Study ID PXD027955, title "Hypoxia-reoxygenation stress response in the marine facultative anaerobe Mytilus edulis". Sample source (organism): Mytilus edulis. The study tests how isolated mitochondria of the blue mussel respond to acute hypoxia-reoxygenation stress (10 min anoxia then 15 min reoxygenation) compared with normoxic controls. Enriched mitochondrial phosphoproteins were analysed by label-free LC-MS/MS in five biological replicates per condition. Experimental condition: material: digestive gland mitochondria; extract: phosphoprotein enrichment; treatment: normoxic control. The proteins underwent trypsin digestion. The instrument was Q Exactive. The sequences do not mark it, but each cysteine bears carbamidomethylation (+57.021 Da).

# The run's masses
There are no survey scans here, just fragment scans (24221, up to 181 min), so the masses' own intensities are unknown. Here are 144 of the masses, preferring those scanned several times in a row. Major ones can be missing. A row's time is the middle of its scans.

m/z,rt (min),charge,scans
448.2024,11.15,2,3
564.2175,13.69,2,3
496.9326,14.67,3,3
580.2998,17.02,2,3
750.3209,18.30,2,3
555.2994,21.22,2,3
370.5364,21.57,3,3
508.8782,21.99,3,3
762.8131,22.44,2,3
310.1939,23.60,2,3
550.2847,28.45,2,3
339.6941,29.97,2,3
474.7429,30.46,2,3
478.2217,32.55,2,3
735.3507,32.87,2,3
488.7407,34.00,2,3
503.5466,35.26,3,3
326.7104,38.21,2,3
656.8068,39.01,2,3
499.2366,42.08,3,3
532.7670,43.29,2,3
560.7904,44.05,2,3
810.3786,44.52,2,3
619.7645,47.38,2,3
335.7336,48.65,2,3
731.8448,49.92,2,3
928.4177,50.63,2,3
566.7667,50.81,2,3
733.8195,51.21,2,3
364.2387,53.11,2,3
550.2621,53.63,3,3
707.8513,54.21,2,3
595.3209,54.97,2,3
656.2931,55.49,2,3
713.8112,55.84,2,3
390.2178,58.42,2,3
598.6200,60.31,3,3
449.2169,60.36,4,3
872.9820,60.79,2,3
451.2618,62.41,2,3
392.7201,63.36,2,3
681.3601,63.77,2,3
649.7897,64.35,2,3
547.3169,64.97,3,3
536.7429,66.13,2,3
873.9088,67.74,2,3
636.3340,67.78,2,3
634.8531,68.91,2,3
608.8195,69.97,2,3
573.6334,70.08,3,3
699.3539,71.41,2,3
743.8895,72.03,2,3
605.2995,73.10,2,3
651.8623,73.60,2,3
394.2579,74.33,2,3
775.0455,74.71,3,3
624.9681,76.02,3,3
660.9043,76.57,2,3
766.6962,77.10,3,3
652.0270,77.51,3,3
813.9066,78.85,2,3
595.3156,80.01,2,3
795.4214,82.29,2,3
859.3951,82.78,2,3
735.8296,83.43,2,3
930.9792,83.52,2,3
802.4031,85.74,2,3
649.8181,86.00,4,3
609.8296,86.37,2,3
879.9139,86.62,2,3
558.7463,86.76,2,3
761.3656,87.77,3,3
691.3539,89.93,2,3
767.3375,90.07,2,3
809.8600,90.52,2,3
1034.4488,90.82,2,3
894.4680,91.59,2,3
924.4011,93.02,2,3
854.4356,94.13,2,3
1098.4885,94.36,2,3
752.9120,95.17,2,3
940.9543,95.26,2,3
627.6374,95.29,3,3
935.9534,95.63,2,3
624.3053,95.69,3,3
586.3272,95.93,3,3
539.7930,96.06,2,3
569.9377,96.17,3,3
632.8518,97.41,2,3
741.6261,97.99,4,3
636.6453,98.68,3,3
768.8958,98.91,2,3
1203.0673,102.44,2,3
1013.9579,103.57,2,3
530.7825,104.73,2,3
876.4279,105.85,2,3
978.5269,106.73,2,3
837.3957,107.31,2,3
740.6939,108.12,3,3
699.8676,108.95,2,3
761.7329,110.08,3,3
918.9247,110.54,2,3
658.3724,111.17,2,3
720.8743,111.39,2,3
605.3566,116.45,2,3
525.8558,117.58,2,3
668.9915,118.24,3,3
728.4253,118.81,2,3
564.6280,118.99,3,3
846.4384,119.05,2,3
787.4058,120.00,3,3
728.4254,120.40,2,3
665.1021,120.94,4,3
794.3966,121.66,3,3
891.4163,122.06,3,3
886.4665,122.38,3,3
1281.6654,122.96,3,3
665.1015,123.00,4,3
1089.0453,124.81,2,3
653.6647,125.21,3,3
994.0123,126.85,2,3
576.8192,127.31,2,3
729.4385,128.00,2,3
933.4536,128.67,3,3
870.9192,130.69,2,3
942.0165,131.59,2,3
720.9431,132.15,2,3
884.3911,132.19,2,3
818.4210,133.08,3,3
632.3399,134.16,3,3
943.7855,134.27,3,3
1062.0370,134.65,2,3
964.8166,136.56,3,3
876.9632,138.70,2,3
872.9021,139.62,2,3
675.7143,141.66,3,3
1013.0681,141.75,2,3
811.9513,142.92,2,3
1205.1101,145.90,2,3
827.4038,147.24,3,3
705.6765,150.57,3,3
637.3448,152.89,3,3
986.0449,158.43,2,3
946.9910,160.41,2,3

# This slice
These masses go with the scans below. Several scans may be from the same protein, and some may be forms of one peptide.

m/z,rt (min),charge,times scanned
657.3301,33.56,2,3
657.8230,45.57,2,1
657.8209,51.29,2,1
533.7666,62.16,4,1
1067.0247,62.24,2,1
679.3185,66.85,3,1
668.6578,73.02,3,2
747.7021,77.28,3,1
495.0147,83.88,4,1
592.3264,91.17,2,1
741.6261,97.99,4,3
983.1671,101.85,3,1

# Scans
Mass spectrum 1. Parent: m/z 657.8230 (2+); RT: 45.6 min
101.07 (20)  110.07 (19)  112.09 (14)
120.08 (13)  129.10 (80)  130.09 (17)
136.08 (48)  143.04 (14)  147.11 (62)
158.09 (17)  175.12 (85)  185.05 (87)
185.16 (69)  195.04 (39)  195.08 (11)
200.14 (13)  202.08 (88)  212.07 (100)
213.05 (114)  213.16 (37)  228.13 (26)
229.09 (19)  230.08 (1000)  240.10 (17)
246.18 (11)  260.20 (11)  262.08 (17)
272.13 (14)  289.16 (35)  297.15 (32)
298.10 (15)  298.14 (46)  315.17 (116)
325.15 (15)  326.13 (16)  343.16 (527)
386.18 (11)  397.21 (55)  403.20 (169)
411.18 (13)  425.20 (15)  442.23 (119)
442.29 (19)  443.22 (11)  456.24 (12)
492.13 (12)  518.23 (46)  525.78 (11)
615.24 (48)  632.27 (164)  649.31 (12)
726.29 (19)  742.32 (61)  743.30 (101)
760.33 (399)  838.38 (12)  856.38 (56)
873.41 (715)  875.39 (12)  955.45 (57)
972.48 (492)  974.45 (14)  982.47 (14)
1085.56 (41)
Top candidate: NN[Deamidated]IVIQNDNNR (uncertain); N[Deamidated]NIVIQNDNNR (uncertain)
Localization is not certain.
From: HSPA5 (MEDL_40066, A0A8S3T5E1)
What each peak is under the best match: 101.07 (Imm-Q) | 112.09 (Imm-R-17) | 158.09 (y1-17) | 175.12 (y1) | 185.16 (internal-IV-28) | 202.08 (a2) | 212.07 (b2-18) | 213.05 (b2-17) | 213.16 (internal-IV) | 229.09 (internal-NN) | 230.08 (b2) | 272.13 (y2-17) | 289.16 (y2) | 315.17 (a3) | 325.15 (b3-18) | 326.13 (b3-17) | 343.16 (b3) | 386.18 (y3-17) | 403.20 (y3) | 425.20 (b4-17) | 442.23 (b4) | 518.23 (y4) | 615.24 (y5-17) | 632.27 (y5) | 649.31 (p-17^2) | 742.32 (y6-18) | 743.30 (y6-17) | 760.33 (y6) | 856.38 (y7-17) | 873.41 (y7) | 955.45 (y8-17) | 972.48 (y8) | 1085.56 (y9)

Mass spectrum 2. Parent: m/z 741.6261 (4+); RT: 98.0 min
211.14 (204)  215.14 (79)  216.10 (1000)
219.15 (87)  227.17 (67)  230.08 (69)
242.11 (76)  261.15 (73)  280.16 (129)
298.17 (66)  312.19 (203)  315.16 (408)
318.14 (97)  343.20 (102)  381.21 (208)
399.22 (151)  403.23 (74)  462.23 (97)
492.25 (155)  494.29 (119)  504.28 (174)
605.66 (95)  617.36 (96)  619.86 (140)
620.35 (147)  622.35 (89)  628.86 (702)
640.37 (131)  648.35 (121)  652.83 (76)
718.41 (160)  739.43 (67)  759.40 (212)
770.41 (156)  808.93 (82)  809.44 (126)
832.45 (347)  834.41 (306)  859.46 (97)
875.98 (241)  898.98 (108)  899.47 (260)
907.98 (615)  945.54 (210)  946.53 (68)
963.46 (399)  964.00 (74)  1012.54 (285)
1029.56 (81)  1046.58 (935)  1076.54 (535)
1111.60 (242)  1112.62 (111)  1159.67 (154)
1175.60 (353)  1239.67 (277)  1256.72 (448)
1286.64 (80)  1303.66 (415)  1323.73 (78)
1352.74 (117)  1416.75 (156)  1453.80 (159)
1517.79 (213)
Top candidate: SQVFSTAADNQPTVTIQVLEGERPM[Oxidation]TK (secure)
From: HSPA5 (MEDL_40066, A0A8S3T5E1)
What each peak is: 215.14 (internal-TI) | 216.10 (b2) | 230.08 (internal-DN) | 280.16 (internal-PTV-18) | 298.17 (internal-PTV) | 315.16 (b3) | 343.20 (internal-TIQ) | 399.22 (internal-PTVT) | 462.23 (b4) | 492.25 (y4) | 605.66 (y16^3) | 640.37 (internal-PTVTIQ) | 648.35 (y5) | 759.40 (y13^2) | 770.41 (y7-64) | 808.93 (y14^2) | 809.44 (y14^2 iso1) | 834.41 (y7) | 859.46 (y15^2) | 875.98 (y16-64^2) | 898.98 (y16-18^2) | 899.47 (y16-17^2) | 907.98 (y16^2) | 963.46 (y8) | 1012.54 (y9-64) | 1076.54 (y9) | 1111.60 (y10-64) | 1175.60 (y10) | 1239.67 (y11-64) | 1286.64 (y11-17) | 1303.66 (y11) | 1352.74 (y12-64) | 1416.75 (y12) | 1453.80 (y13-64) | 1517.79 (y13)

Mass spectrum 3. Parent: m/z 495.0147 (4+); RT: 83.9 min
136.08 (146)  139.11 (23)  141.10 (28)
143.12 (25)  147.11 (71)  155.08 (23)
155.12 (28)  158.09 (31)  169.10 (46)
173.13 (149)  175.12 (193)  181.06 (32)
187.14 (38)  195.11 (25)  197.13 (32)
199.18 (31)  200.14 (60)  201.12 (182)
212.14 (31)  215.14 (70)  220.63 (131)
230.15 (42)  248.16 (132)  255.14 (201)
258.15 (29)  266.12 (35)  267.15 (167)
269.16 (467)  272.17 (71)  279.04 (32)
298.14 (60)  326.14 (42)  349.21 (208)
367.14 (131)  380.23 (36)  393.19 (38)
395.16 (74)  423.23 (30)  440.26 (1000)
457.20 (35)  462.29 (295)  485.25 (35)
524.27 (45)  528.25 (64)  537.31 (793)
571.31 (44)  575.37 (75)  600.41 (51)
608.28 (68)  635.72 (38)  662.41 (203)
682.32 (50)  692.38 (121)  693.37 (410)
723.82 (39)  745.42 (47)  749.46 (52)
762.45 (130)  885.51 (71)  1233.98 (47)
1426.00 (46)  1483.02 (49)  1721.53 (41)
Top candidate: DNHQLGKFDLTGIPPAPR via the M+1 peak (probable)
From: HSPA5 (MEDL_40066, A0A8S3T5E1)
What each peak is: 141.10 (internal-PA-28) | 158.09 (y1-17) | 169.10 (internal-PA) | 175.12 (y1) | 187.14 (internal-LT-28) | 195.11 (internal-PP) | 197.13 (internal-LT-18) | 215.14 (internal-LT) | 220.63 (y4^2) | 255.14 (y2-17) | 266.12 (internal-HQ) | 269.16 (y5^2) | 272.17 (y2) | 367.14 (b3) | 440.26 (y4) | 528.25 (b9^2) | 537.31 (y5) | 608.28 (b5)

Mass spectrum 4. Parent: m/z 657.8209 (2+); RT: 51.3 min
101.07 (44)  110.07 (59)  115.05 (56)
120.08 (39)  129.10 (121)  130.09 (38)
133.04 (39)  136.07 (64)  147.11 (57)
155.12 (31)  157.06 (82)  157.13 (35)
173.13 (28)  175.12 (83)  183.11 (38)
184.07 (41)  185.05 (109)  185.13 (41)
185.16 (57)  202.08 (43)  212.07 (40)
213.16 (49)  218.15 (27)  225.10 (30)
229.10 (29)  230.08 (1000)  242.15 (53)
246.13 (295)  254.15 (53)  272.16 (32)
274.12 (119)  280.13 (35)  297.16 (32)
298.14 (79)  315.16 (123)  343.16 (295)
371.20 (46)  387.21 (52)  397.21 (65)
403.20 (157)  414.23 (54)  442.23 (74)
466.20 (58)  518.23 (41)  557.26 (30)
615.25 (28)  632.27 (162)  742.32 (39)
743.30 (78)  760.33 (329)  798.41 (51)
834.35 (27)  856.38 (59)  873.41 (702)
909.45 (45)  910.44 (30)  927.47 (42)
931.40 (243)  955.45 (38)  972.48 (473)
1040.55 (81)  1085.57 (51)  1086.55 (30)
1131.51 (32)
Top candidate: NN[Deamidated]IVIQNDNNR (uncertain); N[Deamidated]NIVIQNDNNR (uncertain)
Localization is not certain.
From: HSPA5 (MEDL_40066, A0A8S3T5E1)
What each peak is under the best match: 101.07 (Imm-Q) | 175.12 (y1) | 185.16 (internal-IV-28) | 202.08 (a2) | 212.07 (b2-18) | 213.16 (internal-IV) | 230.08 (b2) | 242.15 (internal-IQ) | 315.16 (a3) | 343.16 (b3) | 403.20 (y3) | 414.23 (a4) | 442.23 (b4) | 518.23 (y4) | 615.25 (y5-17) | 632.27 (y5) | 742.32 (y6-18) | 743.30 (y6-17) | 760.33 (y6) | 856.38 (y7-17) | 873.41 (y7) | 955.45 (y8-17) | 972.48 (y8) | 1085.57 (y9)

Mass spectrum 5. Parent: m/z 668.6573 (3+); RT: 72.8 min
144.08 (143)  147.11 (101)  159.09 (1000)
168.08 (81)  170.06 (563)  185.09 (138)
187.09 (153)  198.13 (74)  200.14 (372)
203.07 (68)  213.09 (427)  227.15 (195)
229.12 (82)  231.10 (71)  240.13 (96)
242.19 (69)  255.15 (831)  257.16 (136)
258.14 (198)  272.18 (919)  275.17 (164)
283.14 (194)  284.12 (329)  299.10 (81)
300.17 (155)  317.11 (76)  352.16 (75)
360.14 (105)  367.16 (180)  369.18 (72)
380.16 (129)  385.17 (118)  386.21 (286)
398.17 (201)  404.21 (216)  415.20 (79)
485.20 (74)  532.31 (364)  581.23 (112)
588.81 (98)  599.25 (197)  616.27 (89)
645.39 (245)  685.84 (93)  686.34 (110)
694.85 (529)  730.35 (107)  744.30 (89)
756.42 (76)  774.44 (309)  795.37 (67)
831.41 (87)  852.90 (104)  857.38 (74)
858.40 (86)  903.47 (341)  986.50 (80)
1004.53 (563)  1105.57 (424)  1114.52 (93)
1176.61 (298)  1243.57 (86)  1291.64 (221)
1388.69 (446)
Top candidate: WLDSNPDATTEELKEQK (secure)
From: HSPA5 (MEDL_40066, A0A8S3T5E1)
What each peak is: 147.11 (y1) | 159.09 (Imm-W) | 185.09 (internal-PD-28) | 203.07 (internal-DS) | 213.09 (internal-PD) | 229.12 (internal-LD) | 231.10 (internal-TE) | 242.19 (internal-LK) | 257.16 (y2-18) | 258.14 (y2-17) | 272.18 (a2) | 275.17 (y2) | 284.12 (internal-PDA) | 299.10 (internal-DSN-18) | 300.17 (b2) | 317.11 (internal-DSN) | 360.14 (internal-TEE) | 385.17 (internal-PDAT) | 386.21 (y3-18) | 404.21 (y3) | 415.20 (b3) | 532.31 (y4) | 588.81 (y10^2) | 599.25 (b5-17) | 616.27 (b5) | 645.39 (y5) | 685.84 (y12-18^2) | 686.34 (y12-18^2 iso1) | 694.85 (y12^2) | 756.42 (y6-18) | 774.44 (y6) | 852.90 (y15^2) | 903.47 (y7) | 1004.53 (y8) | 1105.57 (y9) | 1176.61 (y10) | 1291.64 (y11) | 1388.69 (y12)

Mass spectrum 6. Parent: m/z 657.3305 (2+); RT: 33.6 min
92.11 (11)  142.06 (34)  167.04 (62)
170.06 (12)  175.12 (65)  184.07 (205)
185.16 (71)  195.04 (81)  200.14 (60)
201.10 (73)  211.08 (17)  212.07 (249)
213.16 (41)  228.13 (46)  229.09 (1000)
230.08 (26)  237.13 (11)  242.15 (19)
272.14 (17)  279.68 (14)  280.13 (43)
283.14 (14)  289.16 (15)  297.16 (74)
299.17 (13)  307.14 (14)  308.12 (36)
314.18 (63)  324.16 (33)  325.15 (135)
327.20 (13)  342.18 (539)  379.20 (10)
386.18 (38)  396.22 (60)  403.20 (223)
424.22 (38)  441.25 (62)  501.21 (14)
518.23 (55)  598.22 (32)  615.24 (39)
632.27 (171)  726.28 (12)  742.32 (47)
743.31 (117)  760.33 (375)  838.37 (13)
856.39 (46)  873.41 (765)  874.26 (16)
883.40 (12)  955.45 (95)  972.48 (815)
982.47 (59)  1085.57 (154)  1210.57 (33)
Top candidate: NNIVIQNDNNR (secure)
From: HSPA5 (MEDL_40066, A0A8S3T5E1)
What each peak is: 175.12 (y1) | 185.16 (internal-IV-28) | 200.14 (internal-NI-28) | 201.10 (a2) | 211.08 (b2-18) | 212.07 (b2-17) | 213.16 (internal-IV) | 228.13 (internal-NI) | 229.09 (b2) | 230.08 (internal-ND) | 242.15 (internal-IQ) | 272.14 (y2-17) | 289.16 (y2) | 308.12 (y5-17^2) | 314.18 (a3) | 324.16 (b3-18) | 325.15 (b3-17) | 327.20 (internal-NIV) | 342.18 (b3) | 386.18 (y3-17) | 403.20 (y3) | 424.22 (b4-17) | 441.25 (b4) | 501.21 (y4-17) | 518.23 (y4) | 615.24 (y5-17) | 632.27 (y5) | 742.32 (y6-18) | 743.31 (y6-17) | 760.33 (y6) | 856.39 (y7-17) | 873.41 (y7) | 955.45 (y8-17) | 972.48 (y8) | 1085.57 (y9)

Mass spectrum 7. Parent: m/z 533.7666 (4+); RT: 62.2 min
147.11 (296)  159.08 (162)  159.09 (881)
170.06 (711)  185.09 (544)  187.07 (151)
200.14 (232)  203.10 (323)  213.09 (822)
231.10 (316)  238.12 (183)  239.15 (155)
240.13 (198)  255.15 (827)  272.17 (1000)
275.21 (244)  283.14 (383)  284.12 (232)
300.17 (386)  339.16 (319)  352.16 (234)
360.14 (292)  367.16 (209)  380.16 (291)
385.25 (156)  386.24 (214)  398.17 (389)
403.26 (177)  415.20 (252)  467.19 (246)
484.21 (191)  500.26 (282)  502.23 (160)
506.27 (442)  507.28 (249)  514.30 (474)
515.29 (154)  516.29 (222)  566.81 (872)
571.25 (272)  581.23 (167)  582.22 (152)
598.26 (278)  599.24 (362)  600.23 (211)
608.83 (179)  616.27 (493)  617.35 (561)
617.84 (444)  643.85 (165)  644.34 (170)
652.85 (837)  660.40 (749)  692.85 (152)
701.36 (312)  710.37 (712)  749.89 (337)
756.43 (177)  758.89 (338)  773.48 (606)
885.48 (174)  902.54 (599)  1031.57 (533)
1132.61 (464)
Compared with scan 5, this peptide measures about 128.09 Da heavier. The peaks in common include scan 5's b2, b3, b5 and y1. Moved by the same mass: scan 5's y2 to 403.26 (y3 here), y4 to 660.40 (y5 here), y5 to 773.48 (y6 here), y6 to 902.54 (y7 here), y7 to 1031.57 (y8 here).
Top candidate: WLDSNPDATTEELKEQKK (secure)
From: HSPA5 (MEDL_40066, A0A8S3T5E1)
What each peak is: 147.11 (y1) | 159.08 (internal-DA-28) | 159.09 (Imm-W) | 185.09 (internal-PD-28) | 187.07 (internal-DA) | 203.10 (internal-TT) | 213.09 (internal-PD) | 231.10 (internal-TE) | 272.17 (a2) | 275.21 (y2) | 284.12 (internal-PDA) | 300.17 (b2) | 360.14 (internal-TEE) | 385.25 (y3-18) | 386.24 (y3-17) | 403.26 (y3) | 415.20 (b3) | 484.21 (b4-18) | 502.23 (b4) | 506.27 (y13^3) | 507.28 (y8-18^2) | 514.30 (y4-18) | 516.29 (y8^2) | 566.81 (y9^2) | 598.26 (b5-18) | 599.24 (b5-17) | 608.83 (y10-17^2) | 616.27 (b5) | 643.85 (y11-18^2) | 644.34 (y11-17^2) | 652.85 (y11^2) | 660.40 (y5) | 701.36 (y12-18^2) | 710.37 (y12^2) | 749.89 (y13-18^2) | 758.89 (y13^2) | 773.48 (y6) | 902.54 (y7) | 1031.57 (y8) | 1132.61 (y9)

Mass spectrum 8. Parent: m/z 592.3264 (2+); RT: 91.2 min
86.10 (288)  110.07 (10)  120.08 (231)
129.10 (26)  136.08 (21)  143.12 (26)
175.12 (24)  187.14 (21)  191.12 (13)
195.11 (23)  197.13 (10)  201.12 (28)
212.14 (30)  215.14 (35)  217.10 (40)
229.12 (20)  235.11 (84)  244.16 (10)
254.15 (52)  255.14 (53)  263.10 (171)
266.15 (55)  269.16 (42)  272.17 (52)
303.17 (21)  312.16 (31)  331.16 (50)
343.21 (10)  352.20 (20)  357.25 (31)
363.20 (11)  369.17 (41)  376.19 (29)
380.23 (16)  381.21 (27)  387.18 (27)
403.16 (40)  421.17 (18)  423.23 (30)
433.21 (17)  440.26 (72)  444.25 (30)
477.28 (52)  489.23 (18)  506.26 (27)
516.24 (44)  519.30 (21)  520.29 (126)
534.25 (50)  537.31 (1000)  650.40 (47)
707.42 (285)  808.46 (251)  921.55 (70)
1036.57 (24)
Top candidate: FDLTGIPPAPR (secure)
From: HSPA5 (MEDL_40066, A0A8S3T5E1)
What each peak is: 86.10 (Imm-L/I) | 120.08 (Imm-F) | 175.12 (y1) | 187.14 (internal-LT-28) | 195.11 (internal-PP) | 197.13 (internal-LT-18) | 201.12 (internal-DL-28) | 215.14 (internal-LT) | 229.12 (internal-DL) | 235.11 (a2) | 255.14 (y2-17) | 263.10 (b2) | 266.15 (internal-PPA) | 269.16 (y5^2) | 343.21 (y3) | 363.20 (internal-PPAP) | 376.19 (b3) | 387.18 (internal-DLTG) | 423.23 (y4-17) | 440.26 (y4) | 506.26 (a5) | 516.24 (b5-18) | 520.29 (y5-17) | 534.25 (b5) | 537.31 (y5) | 650.40 (y6) | 707.42 (y7) | 808.46 (y8) | 921.55 (y9) | 1036.57 (y10)

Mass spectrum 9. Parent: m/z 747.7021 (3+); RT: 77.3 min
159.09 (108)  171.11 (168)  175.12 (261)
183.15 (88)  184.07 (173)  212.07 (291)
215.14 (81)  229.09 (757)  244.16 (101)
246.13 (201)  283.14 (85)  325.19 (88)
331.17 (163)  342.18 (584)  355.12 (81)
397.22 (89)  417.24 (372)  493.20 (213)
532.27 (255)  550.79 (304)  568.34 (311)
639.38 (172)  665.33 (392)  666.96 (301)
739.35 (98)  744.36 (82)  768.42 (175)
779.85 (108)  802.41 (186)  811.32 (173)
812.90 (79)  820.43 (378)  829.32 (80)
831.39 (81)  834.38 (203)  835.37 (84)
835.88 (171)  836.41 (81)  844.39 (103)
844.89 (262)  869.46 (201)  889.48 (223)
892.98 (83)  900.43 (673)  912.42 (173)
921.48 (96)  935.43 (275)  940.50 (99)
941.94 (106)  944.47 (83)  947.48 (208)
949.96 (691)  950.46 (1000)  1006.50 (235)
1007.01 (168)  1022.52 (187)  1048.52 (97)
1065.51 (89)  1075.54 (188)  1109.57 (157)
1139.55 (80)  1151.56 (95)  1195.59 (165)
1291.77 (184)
Top candidate: NNIVIQNDNN[Deamidated]RLSPDDIER via the M+1 peak (favoured); NNIVIQNDN[Deamidated]NRLSPDDIER via the M+1 peak (outside chance)
From: HSPA5 (MEDL_40066, A0A8S3T5E1)
What each peak is under the best match: 175.12 (y1) | 212.07 (b2-17) | 229.09 (b2) | 342.18 (b3) | 417.24 (y3) | 532.27 (y4) | 550.79 (y9^2) | 665.33 (y11^2) | 744.36 (y6) | 779.85 (y13^2) | 831.39 (y7) | 835.37 (y14-17^2) | 835.88 (y14-17^2 iso1) | 900.43 (y15^2) | 912.42 (b16^2) | 944.47 (y8) | 949.96 (y16^2) | 950.46 (y16^2 iso1) | 1006.50 (y17^2)

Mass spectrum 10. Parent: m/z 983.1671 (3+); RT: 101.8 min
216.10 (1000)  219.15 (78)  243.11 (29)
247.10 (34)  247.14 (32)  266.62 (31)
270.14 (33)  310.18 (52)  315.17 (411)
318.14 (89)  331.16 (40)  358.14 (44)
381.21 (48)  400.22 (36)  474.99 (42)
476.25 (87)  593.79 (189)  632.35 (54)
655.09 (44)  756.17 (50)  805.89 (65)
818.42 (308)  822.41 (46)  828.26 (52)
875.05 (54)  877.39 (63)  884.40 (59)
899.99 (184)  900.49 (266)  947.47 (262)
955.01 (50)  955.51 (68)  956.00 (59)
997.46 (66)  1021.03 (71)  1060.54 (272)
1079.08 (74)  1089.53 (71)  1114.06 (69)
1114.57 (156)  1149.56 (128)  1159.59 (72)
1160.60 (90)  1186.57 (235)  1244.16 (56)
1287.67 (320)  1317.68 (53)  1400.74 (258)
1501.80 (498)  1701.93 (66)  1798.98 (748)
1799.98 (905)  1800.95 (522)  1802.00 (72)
Against scan 2, the neutral mass is about 16.00 Da lighter. The peaks in common include that scan's b2 and b3. Shifted by that mass: scan 2's y4 to 476.25, y5 to 632.35, y7 to 818.42, y8 to 947.47, y9 to 1060.54.
Top candidate: SQVFSTAADNQPTVTIQVLEGERPMTK (secure)
From: HSPA5 (MEDL_40066, A0A8S3T5E1)
What each peak is: 216.10 (b2) | 219.15 (internal-VF-28) | 243.11 (internal-NQ) | 247.14 (internal-VF) | 315.17 (b3) | 331.16 (internal-STAA) | 358.14 (internal-DNQ) | 476.25 (y4) | 632.35 (y5) | 818.42 (y7) | 899.99 (y16^2) | 900.49 (y16^2 iso1) | 947.47 (y8) | 955.01 (y17-18^2) | 955.51 (y17-17^2) | 1021.03 (y18^2) | 1060.54 (y9) | 1114.06 (y20^2) | 1114.57 (y20^2 iso1) | 1159.59 (y10) | 1160.60 (y10 iso1) | 1287.67 (y11) | 1400.74 (y12) | 1501.80 (y13) | 1701.93 (y15) | 1798.98 (y16) | 1799.98 (y16 iso1)

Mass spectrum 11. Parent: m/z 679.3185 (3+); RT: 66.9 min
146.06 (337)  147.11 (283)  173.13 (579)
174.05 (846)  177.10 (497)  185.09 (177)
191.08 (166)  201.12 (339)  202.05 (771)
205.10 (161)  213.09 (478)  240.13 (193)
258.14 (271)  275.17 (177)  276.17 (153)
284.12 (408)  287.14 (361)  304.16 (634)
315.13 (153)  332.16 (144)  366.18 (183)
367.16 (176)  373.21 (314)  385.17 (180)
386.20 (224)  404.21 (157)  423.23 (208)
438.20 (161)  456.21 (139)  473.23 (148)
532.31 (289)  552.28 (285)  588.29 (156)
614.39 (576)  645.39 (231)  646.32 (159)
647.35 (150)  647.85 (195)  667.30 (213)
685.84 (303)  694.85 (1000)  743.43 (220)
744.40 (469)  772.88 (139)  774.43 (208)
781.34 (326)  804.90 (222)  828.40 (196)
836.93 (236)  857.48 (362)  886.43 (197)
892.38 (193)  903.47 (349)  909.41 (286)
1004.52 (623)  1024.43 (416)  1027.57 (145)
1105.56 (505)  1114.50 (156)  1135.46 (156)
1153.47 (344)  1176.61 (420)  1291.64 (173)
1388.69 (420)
Against scan 5, the neutral mass is about 31.98 Da heavier. Shared peaks include scan 5's y6, y7, y8, y9, y10, y11, y12 and y12^2. Moved by the same mass: scan 5's b2 to 332.16.
Top candidate: W[Dioxidation]LDSNPDATTEELKEQK (probable)
From: HSPA5 (MEDL_40066, A0A8S3T5E1)
What each peak is: 147.11 (y1) | 191.08 (a1) | 258.14 (y2-17) | 275.17 (y2) | 284.12 (internal-PDA) | 304.16 (a2) | 332.16 (b2) | 385.17 (internal-PDAT) | 386.20 (y3-18) | 404.21 (y3) | 532.31 (y4) | 645.39 (y5) | 646.32 (y11^2) | 685.84 (y12-18^2) | 694.85 (y12^2) | 774.43 (y6) | 903.47 (y7) | 1004.52 (y8) | 1105.56 (y9) | 1176.61 (y10) | 1291.64 (y11) | 1388.69 (y12)

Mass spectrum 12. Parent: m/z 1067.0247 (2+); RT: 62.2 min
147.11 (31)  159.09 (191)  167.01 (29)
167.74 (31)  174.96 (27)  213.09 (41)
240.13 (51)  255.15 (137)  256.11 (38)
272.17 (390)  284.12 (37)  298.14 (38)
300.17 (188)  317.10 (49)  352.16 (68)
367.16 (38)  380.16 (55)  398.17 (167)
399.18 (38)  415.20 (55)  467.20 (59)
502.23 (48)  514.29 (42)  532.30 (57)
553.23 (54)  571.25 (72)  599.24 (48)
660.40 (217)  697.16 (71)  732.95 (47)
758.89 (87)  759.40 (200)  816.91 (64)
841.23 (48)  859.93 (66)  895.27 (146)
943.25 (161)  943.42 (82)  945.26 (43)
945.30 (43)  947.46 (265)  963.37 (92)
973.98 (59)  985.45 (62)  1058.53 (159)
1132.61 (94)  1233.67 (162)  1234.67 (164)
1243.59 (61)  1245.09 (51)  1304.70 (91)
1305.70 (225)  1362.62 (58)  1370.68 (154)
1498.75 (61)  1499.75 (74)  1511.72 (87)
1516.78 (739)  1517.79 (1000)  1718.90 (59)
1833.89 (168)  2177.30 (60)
Against scan 7, the neutral mass is about 1.00 Da heavier. Recurring here: scan 7's b2, b3, b4, y1, y5, y9 and y13^2.
Top candidate: WLDSN[Deamidated]PDATTEELKEQKK (secure)
From: HSPA5 (MEDL_40066, A0A8S3T5E1)
What each peak is: 147.11 (y1) | 159.09 (Imm-W) | 213.09 (internal-N[Deamidated]P) | 272.17 (a2) | 284.12 (internal-PDA) | 300.17 (b2) | 415.20 (b3) | 502.23 (b4) | 514.29 (y4-18) | 532.30 (y4) | 599.24 (b5-18) | 660.40 (y5) | 758.89 (y13^2) | 859.93 (y15^2) | 973.98 (y17^2) | 985.45 (b17-17^2) | 1058.53 (p-17^2) | 1132.61 (y9) | 1233.67 (y10) | 1234.67 (y10 iso1) | 1304.70 (y11) | 1498.75 (y13-18) | 1499.75 (y13-17) | 1516.78 (y13) | 1517.79 (y13 iso1) | 1833.89 (y16)

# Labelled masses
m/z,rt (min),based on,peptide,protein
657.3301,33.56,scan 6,NNIVIQNDNNR,HSPA5 (A0A8S3T5E1)
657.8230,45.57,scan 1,NN[Deamidated]IVIQNDNNR (site uncertain),HSPA5 (A0A8S3T5E1)
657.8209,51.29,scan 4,NN[Deamidated]IVIQNDNNR (site uncertain),HSPA5 (A0A8S3T5E1)
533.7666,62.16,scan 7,WLDSNPDATTEELKEQKK,HSPA5 (A0A8S3T5E1)
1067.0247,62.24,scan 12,WLDSN[Deamidated]PDATTEELKEQKK,HSPA5 (A0A8S3T5E1)
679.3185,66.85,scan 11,W[Dioxidation]LDSNPDATTEELKEQK,HSPA5 (A0A8S3T5E1)
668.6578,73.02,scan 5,WLDSNPDATTEELKEQK,HSPA5 (A0A8S3T5E1)
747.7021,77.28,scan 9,NNIVIQNDNN[Deamidated]RLSPDDIER via the M+1 peak (uncertain),HSPA5 (A0A8S3T5E1)
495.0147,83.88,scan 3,DNHQLGKFDLTGIPPAPR via the M+1 peak,HSPA5 (A0A8S3T5E1)
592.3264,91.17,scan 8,FDLTGIPPAPR,HSPA5 (A0A8S3T5E1)
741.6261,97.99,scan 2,SQVFSTAADNQPTVTIQVLEGERPM[Oxidation]TK,HSPA5 (A0A8S3T5E1)
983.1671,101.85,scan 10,SQVFSTAADNQPTVTIQVLEGERPMTK,HSPA5 (A0A8S3T5E1)

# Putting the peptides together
- Scans 1, 2, 3, 4, 5, 6, 7, 8, 9, 10, 11 and 12: 7 peptides of HSPA5 (MEDL_40066, A0A8S3T5E1). These scans cover residues 465-509, 539-557 and 621-638 of its 679 residues.